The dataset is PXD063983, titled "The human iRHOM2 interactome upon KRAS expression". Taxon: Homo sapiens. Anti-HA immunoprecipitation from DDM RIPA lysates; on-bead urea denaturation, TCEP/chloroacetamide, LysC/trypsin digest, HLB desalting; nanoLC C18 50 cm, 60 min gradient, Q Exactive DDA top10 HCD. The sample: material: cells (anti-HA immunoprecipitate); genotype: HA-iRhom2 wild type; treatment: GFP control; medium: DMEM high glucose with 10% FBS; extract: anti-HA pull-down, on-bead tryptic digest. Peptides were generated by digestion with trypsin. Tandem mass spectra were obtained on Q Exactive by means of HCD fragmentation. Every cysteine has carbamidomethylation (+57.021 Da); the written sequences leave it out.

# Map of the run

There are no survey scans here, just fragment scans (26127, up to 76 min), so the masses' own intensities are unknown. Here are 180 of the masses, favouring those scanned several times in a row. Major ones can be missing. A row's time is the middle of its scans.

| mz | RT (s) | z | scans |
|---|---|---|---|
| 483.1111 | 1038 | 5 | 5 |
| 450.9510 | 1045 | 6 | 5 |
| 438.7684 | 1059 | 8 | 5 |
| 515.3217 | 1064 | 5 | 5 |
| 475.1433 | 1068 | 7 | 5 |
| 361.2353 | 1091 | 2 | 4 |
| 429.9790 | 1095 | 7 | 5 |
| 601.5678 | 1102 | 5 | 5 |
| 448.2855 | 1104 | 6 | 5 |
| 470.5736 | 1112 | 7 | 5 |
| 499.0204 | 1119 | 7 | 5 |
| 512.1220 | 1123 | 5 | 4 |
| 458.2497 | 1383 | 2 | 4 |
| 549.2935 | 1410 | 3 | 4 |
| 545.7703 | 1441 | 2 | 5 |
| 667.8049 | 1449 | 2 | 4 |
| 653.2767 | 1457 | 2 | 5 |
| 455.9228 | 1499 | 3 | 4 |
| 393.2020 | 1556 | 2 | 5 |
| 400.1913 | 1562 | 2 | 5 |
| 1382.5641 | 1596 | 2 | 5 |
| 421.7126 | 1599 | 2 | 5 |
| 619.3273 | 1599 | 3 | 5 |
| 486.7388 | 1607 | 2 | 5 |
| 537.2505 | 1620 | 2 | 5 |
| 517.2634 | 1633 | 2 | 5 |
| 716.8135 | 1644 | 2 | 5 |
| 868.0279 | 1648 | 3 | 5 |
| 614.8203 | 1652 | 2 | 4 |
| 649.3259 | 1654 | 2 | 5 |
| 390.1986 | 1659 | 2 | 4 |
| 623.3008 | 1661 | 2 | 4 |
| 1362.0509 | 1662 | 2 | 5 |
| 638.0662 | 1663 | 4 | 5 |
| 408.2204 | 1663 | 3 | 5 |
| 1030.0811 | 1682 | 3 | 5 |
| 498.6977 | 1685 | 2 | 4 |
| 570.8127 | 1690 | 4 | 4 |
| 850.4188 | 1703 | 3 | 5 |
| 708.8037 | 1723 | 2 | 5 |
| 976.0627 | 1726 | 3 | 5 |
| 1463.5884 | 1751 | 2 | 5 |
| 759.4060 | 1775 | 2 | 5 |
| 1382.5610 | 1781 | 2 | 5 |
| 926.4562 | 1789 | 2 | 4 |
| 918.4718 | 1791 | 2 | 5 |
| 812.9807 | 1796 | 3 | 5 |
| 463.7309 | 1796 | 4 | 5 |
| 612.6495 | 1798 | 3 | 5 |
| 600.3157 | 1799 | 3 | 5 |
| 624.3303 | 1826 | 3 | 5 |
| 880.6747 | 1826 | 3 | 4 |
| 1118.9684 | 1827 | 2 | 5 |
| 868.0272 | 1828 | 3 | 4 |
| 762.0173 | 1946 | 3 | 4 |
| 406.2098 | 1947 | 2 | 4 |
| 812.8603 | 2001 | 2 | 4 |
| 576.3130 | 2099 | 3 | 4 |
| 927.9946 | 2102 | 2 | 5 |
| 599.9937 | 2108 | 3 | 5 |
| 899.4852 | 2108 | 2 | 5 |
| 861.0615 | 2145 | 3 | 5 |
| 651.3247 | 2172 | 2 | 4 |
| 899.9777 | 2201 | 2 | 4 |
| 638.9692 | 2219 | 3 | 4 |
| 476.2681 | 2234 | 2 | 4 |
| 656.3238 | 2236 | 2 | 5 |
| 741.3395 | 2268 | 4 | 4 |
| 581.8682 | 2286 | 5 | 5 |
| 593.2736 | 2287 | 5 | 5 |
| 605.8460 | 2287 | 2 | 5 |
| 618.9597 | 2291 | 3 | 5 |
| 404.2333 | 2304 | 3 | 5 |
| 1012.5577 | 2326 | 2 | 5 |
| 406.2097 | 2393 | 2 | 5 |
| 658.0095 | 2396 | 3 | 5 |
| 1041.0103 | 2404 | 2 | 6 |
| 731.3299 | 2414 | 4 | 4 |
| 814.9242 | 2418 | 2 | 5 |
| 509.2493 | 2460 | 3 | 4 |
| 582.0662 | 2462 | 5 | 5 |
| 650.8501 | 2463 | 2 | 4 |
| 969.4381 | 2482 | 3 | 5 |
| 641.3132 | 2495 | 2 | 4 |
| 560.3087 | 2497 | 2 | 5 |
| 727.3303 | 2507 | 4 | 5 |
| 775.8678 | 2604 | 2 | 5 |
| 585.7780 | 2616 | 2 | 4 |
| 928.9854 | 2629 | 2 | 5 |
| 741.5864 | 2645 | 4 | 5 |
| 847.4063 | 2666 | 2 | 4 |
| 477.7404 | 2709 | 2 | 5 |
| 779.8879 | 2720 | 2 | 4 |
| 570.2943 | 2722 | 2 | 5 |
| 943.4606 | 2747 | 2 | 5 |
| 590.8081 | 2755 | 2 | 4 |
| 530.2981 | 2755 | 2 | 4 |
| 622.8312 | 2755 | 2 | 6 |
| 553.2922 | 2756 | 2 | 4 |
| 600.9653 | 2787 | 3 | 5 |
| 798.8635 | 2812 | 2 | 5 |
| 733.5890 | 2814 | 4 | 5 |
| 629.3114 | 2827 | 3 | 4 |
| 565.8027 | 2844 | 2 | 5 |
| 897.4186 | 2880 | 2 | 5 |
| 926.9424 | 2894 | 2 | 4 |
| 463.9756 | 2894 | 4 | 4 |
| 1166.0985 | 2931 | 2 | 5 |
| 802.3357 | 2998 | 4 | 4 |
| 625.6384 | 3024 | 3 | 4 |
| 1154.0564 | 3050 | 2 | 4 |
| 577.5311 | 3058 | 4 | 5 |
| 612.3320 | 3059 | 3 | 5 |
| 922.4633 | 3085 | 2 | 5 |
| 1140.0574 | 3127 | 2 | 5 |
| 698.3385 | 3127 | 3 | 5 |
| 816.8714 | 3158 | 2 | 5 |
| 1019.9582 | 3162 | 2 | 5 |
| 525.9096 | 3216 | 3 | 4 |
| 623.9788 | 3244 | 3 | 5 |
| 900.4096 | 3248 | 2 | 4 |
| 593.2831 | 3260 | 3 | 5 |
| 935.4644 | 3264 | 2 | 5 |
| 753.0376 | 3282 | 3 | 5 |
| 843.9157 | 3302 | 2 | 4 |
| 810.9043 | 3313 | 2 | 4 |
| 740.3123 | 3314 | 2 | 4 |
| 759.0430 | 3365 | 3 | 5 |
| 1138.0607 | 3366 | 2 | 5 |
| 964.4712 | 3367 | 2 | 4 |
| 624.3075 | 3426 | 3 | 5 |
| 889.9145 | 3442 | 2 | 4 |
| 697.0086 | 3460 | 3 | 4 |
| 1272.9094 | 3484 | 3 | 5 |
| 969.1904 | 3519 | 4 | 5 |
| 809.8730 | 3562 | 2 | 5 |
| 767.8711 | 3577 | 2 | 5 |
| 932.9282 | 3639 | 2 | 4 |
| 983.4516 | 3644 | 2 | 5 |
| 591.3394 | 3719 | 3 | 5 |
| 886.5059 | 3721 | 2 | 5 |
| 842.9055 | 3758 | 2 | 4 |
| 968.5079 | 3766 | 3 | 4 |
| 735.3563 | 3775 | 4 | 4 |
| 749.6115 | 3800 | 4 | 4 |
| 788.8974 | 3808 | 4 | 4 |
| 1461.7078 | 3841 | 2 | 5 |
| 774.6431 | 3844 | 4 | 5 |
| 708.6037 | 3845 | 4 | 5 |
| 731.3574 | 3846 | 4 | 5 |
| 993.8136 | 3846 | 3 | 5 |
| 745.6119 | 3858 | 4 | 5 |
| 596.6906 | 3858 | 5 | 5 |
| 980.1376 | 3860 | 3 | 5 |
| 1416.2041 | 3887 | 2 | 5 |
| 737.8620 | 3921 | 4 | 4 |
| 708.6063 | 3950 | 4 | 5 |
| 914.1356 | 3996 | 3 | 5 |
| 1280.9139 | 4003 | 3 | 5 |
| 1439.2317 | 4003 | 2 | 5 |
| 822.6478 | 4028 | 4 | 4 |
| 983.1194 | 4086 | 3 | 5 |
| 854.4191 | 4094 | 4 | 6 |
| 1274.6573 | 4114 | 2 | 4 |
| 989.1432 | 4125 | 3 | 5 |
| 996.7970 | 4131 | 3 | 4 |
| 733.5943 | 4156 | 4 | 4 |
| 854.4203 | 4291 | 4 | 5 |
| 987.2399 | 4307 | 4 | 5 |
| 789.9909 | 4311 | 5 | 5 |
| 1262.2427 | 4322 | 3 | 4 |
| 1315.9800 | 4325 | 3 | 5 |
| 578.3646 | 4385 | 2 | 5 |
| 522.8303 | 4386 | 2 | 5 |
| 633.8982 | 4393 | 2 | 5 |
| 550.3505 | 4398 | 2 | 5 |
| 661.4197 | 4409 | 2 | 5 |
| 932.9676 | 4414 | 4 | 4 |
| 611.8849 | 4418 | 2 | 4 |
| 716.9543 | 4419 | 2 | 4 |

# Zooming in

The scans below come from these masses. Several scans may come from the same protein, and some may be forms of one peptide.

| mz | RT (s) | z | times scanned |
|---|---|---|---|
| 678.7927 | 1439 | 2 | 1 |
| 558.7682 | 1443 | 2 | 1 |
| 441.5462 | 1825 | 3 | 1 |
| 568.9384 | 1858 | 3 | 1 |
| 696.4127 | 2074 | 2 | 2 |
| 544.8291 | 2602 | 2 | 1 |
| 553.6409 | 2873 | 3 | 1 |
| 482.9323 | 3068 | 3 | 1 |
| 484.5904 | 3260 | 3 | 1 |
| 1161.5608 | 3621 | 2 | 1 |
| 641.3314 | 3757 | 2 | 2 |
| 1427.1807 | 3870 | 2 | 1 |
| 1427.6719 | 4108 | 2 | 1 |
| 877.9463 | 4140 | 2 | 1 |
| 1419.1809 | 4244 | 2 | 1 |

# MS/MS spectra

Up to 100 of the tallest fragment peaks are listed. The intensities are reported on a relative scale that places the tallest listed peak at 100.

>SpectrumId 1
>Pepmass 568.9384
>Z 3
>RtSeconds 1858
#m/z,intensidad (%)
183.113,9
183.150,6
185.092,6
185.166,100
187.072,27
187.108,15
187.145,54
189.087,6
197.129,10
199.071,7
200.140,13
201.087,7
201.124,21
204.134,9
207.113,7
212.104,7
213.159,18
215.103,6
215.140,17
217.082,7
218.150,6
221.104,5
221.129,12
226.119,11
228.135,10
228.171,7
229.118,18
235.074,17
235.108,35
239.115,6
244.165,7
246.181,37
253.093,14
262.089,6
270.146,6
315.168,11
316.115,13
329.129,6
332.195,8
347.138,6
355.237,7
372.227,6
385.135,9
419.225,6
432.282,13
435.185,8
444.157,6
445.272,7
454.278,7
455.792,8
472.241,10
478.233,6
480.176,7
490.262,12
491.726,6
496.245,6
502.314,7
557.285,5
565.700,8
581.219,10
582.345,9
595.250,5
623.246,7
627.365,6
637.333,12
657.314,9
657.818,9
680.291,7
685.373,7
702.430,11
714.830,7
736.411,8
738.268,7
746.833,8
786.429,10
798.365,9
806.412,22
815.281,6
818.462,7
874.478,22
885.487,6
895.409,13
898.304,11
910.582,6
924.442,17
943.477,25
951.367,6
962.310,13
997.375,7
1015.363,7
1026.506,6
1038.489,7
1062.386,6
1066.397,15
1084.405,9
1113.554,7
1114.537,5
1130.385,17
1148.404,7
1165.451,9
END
Ions assigned:
a2+: 185.166
b2+: 213.159
y2-H2O+: 228.171
y2+: 246.181
int. DAE: 316.115
int. CVS-H2O: 329.129
int. CVS: 347.138
y4+: 432.282
y8++: 472.241
y13-CH4SO++: 714.830
y13++: 746.833
y7+: 806.412
y8+: 943.477
y9-CH4SO+: 1026.506
Putative peptide: VLDAESM(ox)HDCVSVVK
Estimated probability: 0.90

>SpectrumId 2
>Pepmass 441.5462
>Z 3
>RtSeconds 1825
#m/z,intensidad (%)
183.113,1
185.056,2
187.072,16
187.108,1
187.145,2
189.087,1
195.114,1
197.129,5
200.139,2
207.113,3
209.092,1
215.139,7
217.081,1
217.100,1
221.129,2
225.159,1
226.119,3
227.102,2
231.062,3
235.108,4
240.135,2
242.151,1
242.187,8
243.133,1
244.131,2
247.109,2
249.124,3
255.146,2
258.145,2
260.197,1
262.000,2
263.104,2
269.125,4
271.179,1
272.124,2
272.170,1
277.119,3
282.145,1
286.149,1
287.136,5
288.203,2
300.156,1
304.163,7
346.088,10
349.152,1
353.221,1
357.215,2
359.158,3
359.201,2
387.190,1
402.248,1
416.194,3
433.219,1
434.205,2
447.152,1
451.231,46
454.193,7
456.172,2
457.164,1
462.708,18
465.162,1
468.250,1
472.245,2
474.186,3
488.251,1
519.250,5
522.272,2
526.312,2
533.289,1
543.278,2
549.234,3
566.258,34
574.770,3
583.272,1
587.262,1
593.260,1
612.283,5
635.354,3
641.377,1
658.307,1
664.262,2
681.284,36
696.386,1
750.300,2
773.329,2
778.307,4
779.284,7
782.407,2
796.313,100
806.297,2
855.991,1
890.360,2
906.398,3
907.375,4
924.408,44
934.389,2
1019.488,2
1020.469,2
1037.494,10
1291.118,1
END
Ions assigned:
int. GE: 187.072
int. EL-CO: 215.139
y3++: 226.119
int. DD: 231.062
int. DF-CO: 235.108
int. LK: 242.187
int. EL: 243.133
int. KD: 244.131
int. FE-CO: 249.124
a3+: 258.145
int. DF: 263.104
int. FE: 277.119
int. GEL-H2O: 282.145
y2-H2O+: 286.149
y2-NH3+: 287.136
int. GEL: 300.156
y2+: 304.163
int. DDD: 346.088
int. LKD: 357.215
int. KDD: 359.158
y3-H2O+: 433.219
y3-NH3+: 434.205
y3+: 451.231
y7-NH3++: 454.193
y7++: 462.708
int. LKDD: 472.245
int. KDDD: 474.186
y8++: 519.250
y4-NH3+: 549.234
y4+: 566.258
y10++: 612.283
y5-NH3+: 664.262
y5+: 681.284
y6-H2O+: 778.307
y6-NH3+: 779.284
y6+: 796.313
y7-H2O+: 906.398
y7-NH3+: 907.375
y7+: 924.408
y8-NH3+: 1020.469
y8+: 1037.494
Putative peptide: VGELKDDDFER
Estimated probability: 0.99

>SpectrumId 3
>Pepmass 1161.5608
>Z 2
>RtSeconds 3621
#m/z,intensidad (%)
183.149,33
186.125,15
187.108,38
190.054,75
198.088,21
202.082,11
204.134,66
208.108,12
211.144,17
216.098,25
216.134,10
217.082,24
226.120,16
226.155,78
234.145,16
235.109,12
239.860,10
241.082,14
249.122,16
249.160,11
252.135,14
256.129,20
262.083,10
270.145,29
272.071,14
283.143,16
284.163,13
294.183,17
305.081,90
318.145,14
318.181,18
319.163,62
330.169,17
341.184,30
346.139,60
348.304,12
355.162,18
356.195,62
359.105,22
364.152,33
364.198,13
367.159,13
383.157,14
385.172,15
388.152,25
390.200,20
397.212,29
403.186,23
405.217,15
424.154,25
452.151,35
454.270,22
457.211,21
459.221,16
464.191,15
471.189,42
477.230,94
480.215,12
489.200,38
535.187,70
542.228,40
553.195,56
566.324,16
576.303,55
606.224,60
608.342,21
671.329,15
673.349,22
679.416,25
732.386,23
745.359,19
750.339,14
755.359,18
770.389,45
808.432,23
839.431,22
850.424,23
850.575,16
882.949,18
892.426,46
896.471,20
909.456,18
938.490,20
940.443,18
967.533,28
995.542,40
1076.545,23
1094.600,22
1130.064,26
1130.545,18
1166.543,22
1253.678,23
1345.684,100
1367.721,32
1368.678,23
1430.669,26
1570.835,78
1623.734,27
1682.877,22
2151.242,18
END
Ions assigned:
y2-H2O+: 186.125
y2-NH3+: 187.108
b1+: 190.054
y2+: 204.134
b2-CH4SO+: 241.082
int. PAT-H2O: 252.135
int. PAT: 270.145
b2+: 305.081
y3+: 319.163
int. PATA: 341.184
int. DFT-H2O: 346.139
int. DFT: 364.152
b3-CH4SO+: 388.152
y4+: 390.200
a3+: 424.154
b3+: 452.151
int. PATAL: 454.270
y5-H2O+: 459.221
y5+: 477.230
b4-CH4SO+: 489.200
b4-H2O+: 535.187
b4+: 553.195
y6+: 576.303
b5-H2O+: 606.224
y14++: 673.349
y8+: 732.386
y9+: 892.426
y11+: 1076.545
y14+: 1345.684
y16+: 1570.835
Putative peptide: (ac)-M(ox)DFTAQPKPATALCGVVSADGK
Estimated probability: 0.99

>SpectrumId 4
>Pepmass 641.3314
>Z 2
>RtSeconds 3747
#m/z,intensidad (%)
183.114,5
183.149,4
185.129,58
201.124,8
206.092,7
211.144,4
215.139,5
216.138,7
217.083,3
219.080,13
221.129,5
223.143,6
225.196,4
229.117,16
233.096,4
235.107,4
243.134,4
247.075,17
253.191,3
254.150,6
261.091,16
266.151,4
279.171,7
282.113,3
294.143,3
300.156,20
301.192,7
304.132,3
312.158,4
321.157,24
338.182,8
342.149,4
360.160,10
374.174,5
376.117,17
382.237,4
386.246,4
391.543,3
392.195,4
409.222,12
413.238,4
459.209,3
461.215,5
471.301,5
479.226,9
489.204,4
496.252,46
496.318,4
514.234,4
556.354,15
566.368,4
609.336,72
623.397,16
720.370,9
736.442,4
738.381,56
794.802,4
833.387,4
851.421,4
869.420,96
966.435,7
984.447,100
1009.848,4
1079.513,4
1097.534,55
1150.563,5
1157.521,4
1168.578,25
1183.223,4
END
Ions assigned:
int. IS-H2O: 183.114
b2+: 185.129
int. IS: 201.124
int. EI-CO: 215.139
int. DM-CO: 219.080
int. LD: 229.117
int. ME-CO: 233.096
int. AY: 235.107
int. EI: 243.134
int. DM: 247.075
int. ME: 261.091
int. ALD: 300.156
y2-NH3+: 321.157
y2+: 338.182
int. LDM: 360.160
int. MEI: 374.174
int. DME: 376.117
y3-NH3+: 392.195
y3+: 409.222
b4+: 413.238
y4-NH3+: 479.226
int. LDME: 489.204
y4+: 496.252
y5+: 609.336
y6-H2O+: 720.370
y6+: 738.381
y7-H2O+: 851.421
y7+: 869.420
y8-H2O+: 966.435
y8+: 984.447
y9-H2O+: 1079.513
y9+: 1097.534
y10-H2O+: 1150.563
y10+: 1168.578
Putative peptide: LALDMEISAYR
Estimated probability: 0.99

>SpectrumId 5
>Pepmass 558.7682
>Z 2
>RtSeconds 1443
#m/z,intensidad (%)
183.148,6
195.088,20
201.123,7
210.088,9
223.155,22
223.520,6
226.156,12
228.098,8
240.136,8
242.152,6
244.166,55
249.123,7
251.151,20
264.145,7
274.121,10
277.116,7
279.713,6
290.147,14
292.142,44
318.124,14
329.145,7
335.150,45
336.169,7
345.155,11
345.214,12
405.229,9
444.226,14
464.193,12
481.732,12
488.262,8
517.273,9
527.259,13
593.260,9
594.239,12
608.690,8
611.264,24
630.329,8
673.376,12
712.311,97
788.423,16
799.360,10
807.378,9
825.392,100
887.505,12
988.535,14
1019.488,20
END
Ions assigned:
int. GH: 195.088
int. HL-CO: 223.155
int. TF: 249.123
int. HL: 251.151
a3+: 264.145
b3+: 292.142
y2-NH3+: 318.124
y2+: 335.150
b4+: 405.229
y3+: 464.193
y7++: 481.732
b5-H2O+: 488.262
y4-H2O+: 593.260
y4-NH3+: 594.239
y4+: 611.264
y5+: 712.311
y6-H2O+: 807.378
y6+: 825.392
y8+: 1019.488
Putative peptide: PGHLTFECR
Estimated probability: 0.99

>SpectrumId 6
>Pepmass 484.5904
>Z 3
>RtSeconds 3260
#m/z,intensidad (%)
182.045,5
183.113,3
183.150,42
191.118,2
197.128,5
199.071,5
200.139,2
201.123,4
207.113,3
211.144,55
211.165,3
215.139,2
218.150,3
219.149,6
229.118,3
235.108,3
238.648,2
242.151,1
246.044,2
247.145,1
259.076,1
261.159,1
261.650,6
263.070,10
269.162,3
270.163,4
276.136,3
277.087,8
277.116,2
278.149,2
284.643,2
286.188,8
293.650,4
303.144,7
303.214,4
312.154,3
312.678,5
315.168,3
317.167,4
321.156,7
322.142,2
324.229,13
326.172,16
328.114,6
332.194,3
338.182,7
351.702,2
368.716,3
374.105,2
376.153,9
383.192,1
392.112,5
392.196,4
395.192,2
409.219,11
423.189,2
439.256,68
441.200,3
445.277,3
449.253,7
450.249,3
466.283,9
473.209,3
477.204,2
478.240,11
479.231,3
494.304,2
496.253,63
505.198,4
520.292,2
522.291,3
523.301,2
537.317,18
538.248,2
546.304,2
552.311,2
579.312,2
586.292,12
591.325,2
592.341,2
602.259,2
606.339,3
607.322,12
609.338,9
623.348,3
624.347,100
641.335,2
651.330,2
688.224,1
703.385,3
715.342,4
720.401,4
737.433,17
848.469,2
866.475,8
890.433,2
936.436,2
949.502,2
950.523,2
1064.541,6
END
Ions assigned:
int. IS-H2O: 183.113
a2+: 183.150
int. IS: 201.123
int. AY-CO: 207.113
b2+: 211.144
int. LD: 229.118
int. AY: 235.108
int. M(ox)E-H2O: 259.076
int. DM(ox): 263.070
y4++: 269.162
int. M(ox)E: 277.087
y2-NH3+: 286.188
y2+: 303.214
y5++: 312.678
int. SAY: 322.142
b3+: 324.229
int. DM(ox)E-H2O: 374.105
int. LDM(ox): 376.153
int. DM(ox)E: 392.112
b4+: 439.256
y3-NH3+: 449.253
y3+: 466.283
int. M(ox)EIS: 477.204
int. SAYR: 478.240
int. LDM(ox)E: 505.198
y4-NH3+: 520.292
b5-CH4SO+: 522.291
y4+: 537.317
b5+: 586.292
y5-H2O+: 606.339
y5-NH3+: 607.322
y5+: 624.347
b6+: 715.342
y6-NH3+: 720.401
y6+: 737.433
y7-H2O+: 848.469
y7+: 866.475
y9-CH4SO+: 1064.541
Putative peptide: (+26)-LALDM(ox)EISAYRK
Estimated probability: 0.90

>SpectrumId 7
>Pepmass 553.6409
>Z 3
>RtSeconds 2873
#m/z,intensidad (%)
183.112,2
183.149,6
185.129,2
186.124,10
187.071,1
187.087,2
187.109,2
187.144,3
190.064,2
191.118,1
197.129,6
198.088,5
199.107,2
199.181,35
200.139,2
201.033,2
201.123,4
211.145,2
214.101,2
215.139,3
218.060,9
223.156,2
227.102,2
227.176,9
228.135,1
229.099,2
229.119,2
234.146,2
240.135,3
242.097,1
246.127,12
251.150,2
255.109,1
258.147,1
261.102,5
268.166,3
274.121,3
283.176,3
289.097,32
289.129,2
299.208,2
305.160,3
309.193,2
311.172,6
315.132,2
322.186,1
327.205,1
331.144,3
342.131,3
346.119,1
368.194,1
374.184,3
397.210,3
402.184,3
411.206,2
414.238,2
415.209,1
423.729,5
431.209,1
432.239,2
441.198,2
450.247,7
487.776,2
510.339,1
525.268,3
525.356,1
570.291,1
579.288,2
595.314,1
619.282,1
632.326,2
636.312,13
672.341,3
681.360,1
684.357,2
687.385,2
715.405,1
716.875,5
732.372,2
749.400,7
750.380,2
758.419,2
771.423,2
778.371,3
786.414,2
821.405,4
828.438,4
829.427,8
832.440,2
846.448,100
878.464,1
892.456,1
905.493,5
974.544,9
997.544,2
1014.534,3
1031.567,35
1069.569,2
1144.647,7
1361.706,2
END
Ions assigned:
int. PL-CO: 183.149
int. IA: 185.129
int. GK: 186.124
int. GE: 187.071
int. GC-CO: 190.064
a2+: 199.181
int. PL: 211.145
int. GC: 218.060
b2+: 227.176
int. CI-CO: 246.127
int. PLG: 268.166
int. CI: 274.121
int. GKP: 283.176
int. AGC: 289.097
int. IGK: 299.208
y2-NH3+: 305.160
int. GEQ: 315.132
y2+: 322.186
int. GCI: 331.144
int. PLGE: 397.210
int. IAGC: 402.184
y7++: 423.729
y3-H2O+: 432.239
y3+: 450.247
y8++: 487.776
int. PLGEQ: 525.268
y4+: 579.288
y5-NH3+: 619.282
y5+: 636.312
int. PLGEQF: 672.341
y12++: 681.360
y13++: 716.875
y6-NH3+: 732.372
y6+: 749.400
y7-H2O+: 828.438
y7-NH3+: 829.427
y7+: 846.448
y8+: 974.544
y9-NH3+: 1014.534
y9+: 1031.567
y10+: 1144.647
y12+: 1361.706
Putative peptide: LIAGCIGKPLGEQFR
Estimated probability: 0.99

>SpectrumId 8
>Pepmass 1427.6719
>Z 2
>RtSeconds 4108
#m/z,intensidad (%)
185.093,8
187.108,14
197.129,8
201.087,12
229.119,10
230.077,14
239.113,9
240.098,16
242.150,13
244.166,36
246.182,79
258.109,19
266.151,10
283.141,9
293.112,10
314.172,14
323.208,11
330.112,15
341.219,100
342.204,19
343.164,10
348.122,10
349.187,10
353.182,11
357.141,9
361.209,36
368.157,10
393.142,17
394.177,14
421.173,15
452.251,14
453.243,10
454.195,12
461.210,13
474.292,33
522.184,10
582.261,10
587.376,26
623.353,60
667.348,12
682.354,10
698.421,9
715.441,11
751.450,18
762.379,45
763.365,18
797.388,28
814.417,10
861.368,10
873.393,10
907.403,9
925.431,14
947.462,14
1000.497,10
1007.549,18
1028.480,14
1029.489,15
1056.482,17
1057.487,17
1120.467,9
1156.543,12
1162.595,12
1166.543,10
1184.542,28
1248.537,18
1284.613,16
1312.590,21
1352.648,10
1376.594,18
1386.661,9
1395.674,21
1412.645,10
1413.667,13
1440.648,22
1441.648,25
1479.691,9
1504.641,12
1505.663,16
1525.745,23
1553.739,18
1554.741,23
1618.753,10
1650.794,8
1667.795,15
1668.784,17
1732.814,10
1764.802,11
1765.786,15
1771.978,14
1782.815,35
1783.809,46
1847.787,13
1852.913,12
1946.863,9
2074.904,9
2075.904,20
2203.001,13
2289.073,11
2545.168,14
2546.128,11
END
Ions assigned:
y2+: 246.182
b3-H2O+: 330.112
b3+: 348.122
y3+: 361.209
y4+: 474.292
y5+: 587.376
b6-CH4SO+: 682.354
y6+: 715.441
b7+: 861.368
y8+: 1007.549
b9-CH4SO+: 1056.482
b9-CH4SO+ isotope: 1057.487
b9+: 1120.467
b10-CH4SO+: 1184.542
b10+: 1248.537
b11-CH4SO+: 1312.590
b11+: 1376.594
precursor-CH4SO++: 1395.674
b12-CH4SO+: 1440.648
b12-CH4SO+ isotope: 1441.648
b12+: 1504.641
b13-CH4SO+: 1553.739
b13-CH4SO+ isotope: 1554.741
b15+: 1847.787
b16-CH4SO+: 1946.863
b17-CH4SO+: 2075.904
Putative peptide: EM(ox)AEIRDQMQQQLN(deam)DYEQLLDVK
Estimated probability: 0.90

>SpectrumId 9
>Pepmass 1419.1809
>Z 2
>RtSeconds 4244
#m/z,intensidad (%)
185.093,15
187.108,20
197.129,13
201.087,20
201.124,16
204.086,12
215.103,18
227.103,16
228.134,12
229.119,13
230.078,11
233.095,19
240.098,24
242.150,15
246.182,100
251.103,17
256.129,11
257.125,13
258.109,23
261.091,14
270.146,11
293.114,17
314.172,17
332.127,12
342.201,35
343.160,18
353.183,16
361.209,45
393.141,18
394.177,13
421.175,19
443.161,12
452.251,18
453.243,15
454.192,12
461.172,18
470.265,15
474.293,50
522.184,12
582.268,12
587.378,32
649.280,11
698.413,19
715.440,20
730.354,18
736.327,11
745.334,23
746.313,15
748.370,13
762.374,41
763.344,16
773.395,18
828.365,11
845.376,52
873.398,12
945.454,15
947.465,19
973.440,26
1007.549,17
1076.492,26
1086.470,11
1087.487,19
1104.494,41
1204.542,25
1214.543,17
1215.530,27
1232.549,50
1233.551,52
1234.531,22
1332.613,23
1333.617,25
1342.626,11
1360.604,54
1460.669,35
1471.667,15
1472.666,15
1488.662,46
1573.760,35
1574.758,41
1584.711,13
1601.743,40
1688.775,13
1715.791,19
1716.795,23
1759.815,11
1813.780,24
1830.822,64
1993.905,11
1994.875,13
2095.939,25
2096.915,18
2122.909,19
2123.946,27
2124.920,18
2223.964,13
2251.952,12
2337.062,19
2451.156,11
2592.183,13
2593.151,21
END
Compared with scan 8, the neutral mass is about 16.98 Da lighter. The peaks in common include that scan's y2+, y3+, y4+, y5+, y6+ and y8+. Shifted by that mass: scan 8's b15+ to 1830.822.
Ions assigned:
int. DV-CO: 187.108
int. AE: 201.087
int. LD-CO: 201.124
int. DV: 215.103
int. LN: 228.134
int. LD: 229.119
int. ND: 230.078
a2+: 233.095
int. EQ-H2O: 240.098
int. QL: 242.150
y2+: 246.182
int. QQ: 257.125
int. EQ: 258.109
b2+: 261.091
int. YE: 293.114
int. AEI: 314.172
b3+: 332.127
int. LLD: 342.201
int. LND: 343.160
y3+: 361.209
int. NDY: 393.141
int. YEQ: 421.175
b4-H2O+: 443.161
b4+: 461.172
int. QLLD: 470.265
y4+: 474.293
int. NDYE: 522.184
y5+: 587.378
y6-NH3+: 698.413
y6+: 715.440
b6+: 730.354
b12-NH3++: 736.327
b7-NH3+: 828.365
b7+: 845.376
a8+: 945.454
b8+: 973.440
y8+: 1007.549
a9+: 1076.492
b9-H2O+: 1086.470
b9+: 1104.494
a10+: 1204.542
b10-H2O+: 1214.543
b10-NH3+: 1215.530
b10+: 1232.549
b10+ isotope: 1233.551
a11+: 1332.613
a11+ isotope: 1333.617
b11+: 1360.604
a12+: 1460.669
b12+: 1488.662
a13+: 1573.760
a13+ isotope: 1574.758
b13-NH3+: 1584.711
b13+: 1601.743
b14+: 1715.791
b14+ isotope: 1716.795
b15-NH3+: 1813.780
b15+: 1830.822
b16+: 1993.905
b17+: 2122.909
b21+: 2592.183
Putative peptide: EMAEIRDQMQQQLNDYEQLLDVK
Estimated probability: 0.99

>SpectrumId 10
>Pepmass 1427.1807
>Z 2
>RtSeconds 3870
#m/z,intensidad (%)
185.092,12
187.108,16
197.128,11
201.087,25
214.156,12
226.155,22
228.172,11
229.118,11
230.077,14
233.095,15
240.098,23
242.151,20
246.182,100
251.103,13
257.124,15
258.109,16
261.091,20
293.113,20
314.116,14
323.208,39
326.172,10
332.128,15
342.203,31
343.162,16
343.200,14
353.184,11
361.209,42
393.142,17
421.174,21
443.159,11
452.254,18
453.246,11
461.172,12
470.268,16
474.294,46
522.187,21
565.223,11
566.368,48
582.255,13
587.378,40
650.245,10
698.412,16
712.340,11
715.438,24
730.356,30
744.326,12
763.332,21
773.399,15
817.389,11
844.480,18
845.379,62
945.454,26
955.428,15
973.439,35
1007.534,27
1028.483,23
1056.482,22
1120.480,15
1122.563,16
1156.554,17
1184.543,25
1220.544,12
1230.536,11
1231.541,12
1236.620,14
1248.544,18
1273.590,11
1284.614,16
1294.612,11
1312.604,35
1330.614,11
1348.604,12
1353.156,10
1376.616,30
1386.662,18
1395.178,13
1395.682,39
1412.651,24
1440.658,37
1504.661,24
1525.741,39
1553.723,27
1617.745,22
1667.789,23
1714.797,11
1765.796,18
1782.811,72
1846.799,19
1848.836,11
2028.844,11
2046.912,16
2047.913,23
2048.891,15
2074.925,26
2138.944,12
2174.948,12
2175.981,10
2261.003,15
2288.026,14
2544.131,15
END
Compared with scan 8, the neutral mass is about 0.98 Da lighter. Recurring here: that scan's b11+, b12+, y2+, y3+, y4+, y5+, y6+ and y8+. Moved by the same mass: that scan's b15+ to 1846.799.
Ions assigned:
y2-H2O+: 228.172
a2+: 233.095
y2+: 246.182
b2+: 261.091
b3-H2O+: 314.116
b3+: 332.128
int. LLD: 342.203
int. LND: 343.162
y3-H2O+: 343.200
y3+: 361.209
int. NDY: 393.142
int. YEQ: 421.174
b4-H2O+: 443.159
b4+: 461.172
y4+: 474.294
int. NDYE: 522.187
y5+: 587.378
y6-NH3+: 698.412
b6-H2O+: 712.340
y6+: 715.438
b6+: 730.356
b12-NH3++: 744.326
a7+: 817.389
y7+: 844.480
b7+: 845.379
a8+: 945.454
b8-H2O+: 955.428
b8+: 973.439
y8+: 1007.534
b9-CH4SO+: 1056.482
b9+: 1120.480
y9+: 1122.563
b10-CH4SO+: 1184.543
a10+: 1220.544
b10-H2O+: 1230.536
b10-H2O+ isotope: 1231.541
y10+: 1236.620
b10+: 1248.544
b11-CH4SO+: 1312.604
a11+: 1348.604
b11+: 1376.616
precursor-CH4SO++: 1395.178
precursor-CH4SO++ isotope: 1395.682
b12-CH4SO+: 1440.658
b12+: 1504.661
b13+: 1617.745
b14-CH4SO+: 1667.789
b15-CH4SO+: 1782.811
b15+: 1846.799
b17-CH4SO+: 2074.925
b17+: 2138.944
Putative peptide: EMAEIRDQM(ox)QQQLNDYEQLLDVK
Estimated probability: 0.99

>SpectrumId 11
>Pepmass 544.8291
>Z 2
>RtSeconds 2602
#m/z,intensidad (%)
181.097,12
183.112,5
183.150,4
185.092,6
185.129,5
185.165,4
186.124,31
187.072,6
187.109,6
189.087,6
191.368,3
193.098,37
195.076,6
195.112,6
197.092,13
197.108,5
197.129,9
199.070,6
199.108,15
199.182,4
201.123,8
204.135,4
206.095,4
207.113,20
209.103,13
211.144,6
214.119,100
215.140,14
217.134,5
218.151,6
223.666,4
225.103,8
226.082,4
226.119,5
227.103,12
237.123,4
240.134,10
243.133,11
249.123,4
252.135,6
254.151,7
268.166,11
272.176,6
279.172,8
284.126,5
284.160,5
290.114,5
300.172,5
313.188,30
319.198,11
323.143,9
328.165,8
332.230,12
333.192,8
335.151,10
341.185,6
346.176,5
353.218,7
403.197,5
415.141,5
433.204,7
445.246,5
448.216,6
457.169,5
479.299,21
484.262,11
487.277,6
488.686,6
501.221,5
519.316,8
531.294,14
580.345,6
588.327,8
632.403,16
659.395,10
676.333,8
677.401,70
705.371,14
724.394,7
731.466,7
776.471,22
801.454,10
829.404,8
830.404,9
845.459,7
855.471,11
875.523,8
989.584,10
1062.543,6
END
Ions assigned:
a2+: 186.124
b2-NH3+: 197.092
b2+: 214.119
b3+: 313.188
int. PTF-H2O: 328.165
y3+: 332.230
int. FGK: 333.192
int. PTF: 346.176
int. PTFG: 403.197
int. VPTF: 445.246
y4+: 479.299
int. PTFGK: 531.294
y5+: 580.345
y6-H2O+: 659.395
y6+: 677.401
y7+: 776.471
y9+: 989.584
Putative peptide: VNVVPTFGKK
Estimated probability: 0.98

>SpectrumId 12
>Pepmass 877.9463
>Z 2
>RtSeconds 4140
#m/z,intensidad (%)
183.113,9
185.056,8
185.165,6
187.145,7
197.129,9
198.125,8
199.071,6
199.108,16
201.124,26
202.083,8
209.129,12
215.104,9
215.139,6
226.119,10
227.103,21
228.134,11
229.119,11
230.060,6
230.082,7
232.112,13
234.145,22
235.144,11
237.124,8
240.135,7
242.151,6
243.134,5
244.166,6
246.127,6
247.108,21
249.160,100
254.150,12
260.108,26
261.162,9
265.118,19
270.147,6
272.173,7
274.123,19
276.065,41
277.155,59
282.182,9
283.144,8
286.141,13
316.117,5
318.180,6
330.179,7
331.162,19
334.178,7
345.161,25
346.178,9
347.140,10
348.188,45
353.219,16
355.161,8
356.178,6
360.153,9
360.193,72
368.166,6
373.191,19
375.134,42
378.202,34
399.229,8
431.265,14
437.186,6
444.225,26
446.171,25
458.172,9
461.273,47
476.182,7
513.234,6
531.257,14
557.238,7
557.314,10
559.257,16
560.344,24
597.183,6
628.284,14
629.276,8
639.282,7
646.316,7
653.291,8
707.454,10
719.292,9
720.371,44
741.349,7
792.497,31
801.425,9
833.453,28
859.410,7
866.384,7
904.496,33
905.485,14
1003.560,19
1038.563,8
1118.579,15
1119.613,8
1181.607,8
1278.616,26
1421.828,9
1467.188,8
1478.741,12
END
Ions assigned:
y2+: 234.145
a2+: 249.160
b2+: 277.155
int. DVA: 286.141
y3-H2O+: 330.179
y3-NH3+: 331.162
int. ALC: 345.161
y3+: 348.188
b3-H2O+: 360.193
int. LCV: 373.191
int. VCD: 375.134
b3+: 378.202
int. VALC: 444.225
int. CDVA: 446.171
y4+: 461.273
int. TVCD: 476.182
y5+: 560.344
y6+: 720.371
y7+: 833.453
y8+: 904.496
y9+: 1003.560
y10+: 1118.579
y11+: 1278.616
y13+: 1478.741
Putative peptide: LYTVCDVALCVINSK
Estimated probability: 0.99

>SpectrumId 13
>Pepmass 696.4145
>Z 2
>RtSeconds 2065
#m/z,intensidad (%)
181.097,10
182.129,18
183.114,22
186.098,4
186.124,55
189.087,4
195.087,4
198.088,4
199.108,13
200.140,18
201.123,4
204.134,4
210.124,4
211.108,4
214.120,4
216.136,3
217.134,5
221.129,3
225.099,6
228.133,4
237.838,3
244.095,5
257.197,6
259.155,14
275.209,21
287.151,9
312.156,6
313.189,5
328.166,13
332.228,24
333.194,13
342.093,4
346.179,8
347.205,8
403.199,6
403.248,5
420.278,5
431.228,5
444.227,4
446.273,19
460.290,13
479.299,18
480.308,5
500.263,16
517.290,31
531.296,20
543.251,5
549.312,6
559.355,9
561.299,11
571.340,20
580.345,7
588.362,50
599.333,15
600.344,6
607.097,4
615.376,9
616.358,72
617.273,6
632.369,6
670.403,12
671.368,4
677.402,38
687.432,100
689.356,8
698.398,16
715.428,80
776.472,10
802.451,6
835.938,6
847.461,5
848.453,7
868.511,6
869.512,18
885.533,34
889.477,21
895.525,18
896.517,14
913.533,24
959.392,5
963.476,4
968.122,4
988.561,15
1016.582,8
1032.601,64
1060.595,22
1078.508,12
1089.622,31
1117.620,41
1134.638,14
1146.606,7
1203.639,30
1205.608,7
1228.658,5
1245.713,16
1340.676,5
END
Compared with scan 11, this peptide measures about 303.17 Da heavier. The peaks in common include scan 11's y3+, y4+, y5+, y6+ and y7+. Moved by the same mass: scan 11's b2+ to 517.290 (b4+ here), b3+ to 616.358 (b5+ here).
Ions assigned:
y2-H2O+: 257.197
y2+: 275.209
b2-NH3+: 287.151
int. VNV: 313.189
int. PTF-H2O: 328.166
y3+: 332.228
int. FGK: 333.194
int. PTF: 346.179
int. PTFG: 403.199
b3+: 403.248
y4+: 479.299
b4-NH3+: 500.263
b4+: 517.290
int. PTFGK: 531.296
y5+: 580.345
a5+: 588.362
b5-NH3+: 599.333
b5+: 616.358
y6+: 677.402
a6+: 687.432
b6-NH3+: 698.398
b6+: 715.428
y7+: 776.472
a8+: 885.533
b8-H2O+: 895.525
b8+: 913.533
a9+: 1032.601
b9+: 1060.595
a10+: 1089.622
b10+: 1117.620
b11+: 1245.713
Putative peptide: RFVNVVPTFGKK
Estimated probability: 0.99

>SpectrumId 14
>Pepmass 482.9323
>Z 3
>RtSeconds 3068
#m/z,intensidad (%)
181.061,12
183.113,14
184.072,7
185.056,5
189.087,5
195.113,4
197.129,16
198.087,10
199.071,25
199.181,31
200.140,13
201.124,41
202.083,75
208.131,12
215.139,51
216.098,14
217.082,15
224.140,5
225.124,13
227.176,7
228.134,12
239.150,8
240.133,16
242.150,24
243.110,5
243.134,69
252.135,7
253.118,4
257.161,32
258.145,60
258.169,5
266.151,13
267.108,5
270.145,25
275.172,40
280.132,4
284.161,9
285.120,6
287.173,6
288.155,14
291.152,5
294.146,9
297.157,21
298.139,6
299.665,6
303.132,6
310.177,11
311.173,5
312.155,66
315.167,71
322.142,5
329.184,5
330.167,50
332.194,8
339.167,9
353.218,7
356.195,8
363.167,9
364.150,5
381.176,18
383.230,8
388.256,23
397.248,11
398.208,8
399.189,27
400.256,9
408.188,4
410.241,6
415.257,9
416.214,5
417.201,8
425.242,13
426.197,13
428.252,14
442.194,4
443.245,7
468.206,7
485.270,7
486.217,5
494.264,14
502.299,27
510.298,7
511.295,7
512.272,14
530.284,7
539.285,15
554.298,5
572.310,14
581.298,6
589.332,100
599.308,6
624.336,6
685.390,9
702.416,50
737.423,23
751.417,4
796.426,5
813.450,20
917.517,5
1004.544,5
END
Ions assigned:
int. SL-H2O: 183.113
int. SN-H2O: 184.072
int. ES-CO: 189.087
int. SQ-H2O: 198.087
int. ES-H2O: 199.071
int. NL-CO: 200.140
int. SL: 201.124
int. SN: 202.083
a2+: 215.139
int. SQ: 216.098
int. ES: 217.082
b2-H2O+: 225.124
int. NL: 228.134
int. QL: 242.150
b2+: 243.134
y2-H2O+: 257.161
y2-NH3+: 258.145
int. SLS-H2O: 270.145
y2+: 275.172
int. SSQ-H2O: 285.120
int. SLS: 288.155
int. LSN-H2O: 297.157
int. SSQ: 303.132
int. SQL-H2O: 311.173
b3-H2O+: 312.155
int. LSN: 315.167
int. SQL: 329.184
b3+: 330.167
int. NLQ: 356.195
y3+: 388.256
int. LSSQ: 416.214
int. ESLS: 417.201
b4-H2O+: 425.242
int. LSNL: 428.252
y4-NH3+: 485.270
y9-NH3++: 494.264
y4+: 502.299
b5-H2O+: 512.272
b5+: 530.284
y5-NH3+: 572.310
y5+: 589.332
b6-H2O+: 599.308
y6-NH3+: 685.390
y6+: 702.416
y7-NH3+: 813.450
y9+: 1004.544
Putative peptide: IESLSSQLSNLQK
Estimated probability: 0.99

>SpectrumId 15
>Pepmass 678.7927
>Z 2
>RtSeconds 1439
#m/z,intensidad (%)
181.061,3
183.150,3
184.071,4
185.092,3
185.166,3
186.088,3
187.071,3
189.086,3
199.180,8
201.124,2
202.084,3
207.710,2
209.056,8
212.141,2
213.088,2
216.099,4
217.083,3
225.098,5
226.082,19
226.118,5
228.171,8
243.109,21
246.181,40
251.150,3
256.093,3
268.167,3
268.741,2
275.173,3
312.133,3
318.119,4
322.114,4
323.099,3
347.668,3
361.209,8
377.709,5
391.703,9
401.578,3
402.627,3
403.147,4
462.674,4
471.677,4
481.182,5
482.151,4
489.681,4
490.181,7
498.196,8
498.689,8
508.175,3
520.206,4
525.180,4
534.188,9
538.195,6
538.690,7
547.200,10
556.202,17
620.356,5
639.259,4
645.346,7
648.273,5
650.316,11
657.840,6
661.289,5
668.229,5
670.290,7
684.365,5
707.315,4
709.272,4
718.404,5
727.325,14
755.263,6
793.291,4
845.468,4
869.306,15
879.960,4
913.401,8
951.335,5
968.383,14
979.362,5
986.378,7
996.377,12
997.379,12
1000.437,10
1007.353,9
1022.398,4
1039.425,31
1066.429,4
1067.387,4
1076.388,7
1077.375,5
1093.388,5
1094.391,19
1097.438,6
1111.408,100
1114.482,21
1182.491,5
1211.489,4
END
Ions assigned:
int. NS-H2O: 184.071
int. NS: 202.084
int. GTG: 216.099
b2-H2O+: 225.098
b2-NH3+: 226.082
y2-H2O+: 228.171
b2+: 243.109
y2+: 246.181
y3+: 361.209
y7+: 727.325
y8+: 913.401
a9+: 968.383
b9-NH3+: 979.362
b9+: 996.377
b9+ isotope: 997.379
y9+: 1000.437
b10-H2O+: 1093.388
b10+: 1111.408
y10+: 1114.482
Putative peptide: NQNSWGTGEDVK and a sodium ion in place of a proton (+21.982 Da), position not fixed by the fragments
Estimated probability: 0.90

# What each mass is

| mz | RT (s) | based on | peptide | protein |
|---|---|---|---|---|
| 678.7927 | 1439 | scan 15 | NQNSWGTGEDVK + a sodium ion in place of a proton (+21.982 Da) (site open) | LMNB1 |
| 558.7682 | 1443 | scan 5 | PGHLTFECR | SREK1IP1 |
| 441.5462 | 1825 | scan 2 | VGELKDDDFER | MAP2K2 |
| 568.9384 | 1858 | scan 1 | VLDAESM(ox)HDCVSVVK | HUWE1 |
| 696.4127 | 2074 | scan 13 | RFVNVVPTFGKK | FAU |
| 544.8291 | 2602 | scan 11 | VNVVPTFGKK | FAU |
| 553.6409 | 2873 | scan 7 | LIAGCIGKPLGEQFR | XPO5 |
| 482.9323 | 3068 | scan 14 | IESLSSQLSNLQK | LMNB1 |
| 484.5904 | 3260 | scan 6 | (+26)-LALDM(ox)EISAYRK | LMNB1 |
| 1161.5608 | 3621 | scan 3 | (ac)-M(ox)DFTAQPKPATALCGVVSADGK | PDS5A |
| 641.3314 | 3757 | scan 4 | LALDMEISAYR | LMNB1 |
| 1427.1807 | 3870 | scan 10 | EMAEIRDQM(ox)QQQLNDYEQLLDVK | LMNB1 |
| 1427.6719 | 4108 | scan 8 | EM(ox)AEIRDQMQQQLN(deam)DYEQLLDVK | LMNB1 |
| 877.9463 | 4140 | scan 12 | LYTVCDVALCVINSK | PDS5A |
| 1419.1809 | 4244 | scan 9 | EMAEIRDQMQQQLNDYEQLLDVK | LMNB1 |

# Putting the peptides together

- Scans 3 and 12: 2 peptides of Sister chromatid cohesion protein PDS5 homolog A (PDS5A, Q29RF7). These scans cover residues 1-22 and 1075-1089 of its 1337 residues.
- Scans 4, 6, 8, 9, 10, 14 and 15: 5 peptides of Lamin-B1 (LMNB1, P20700). These scans cover residues 300-312, 345-379 and 517-528 of its 586 residues.
- Scans 11 and 13: 2 peptides of Ubiquitin-like FUBI-ribosomal protein eS30 fusion protein (FAU, P62861). These scans cover residues 115-126 of its 133 residues.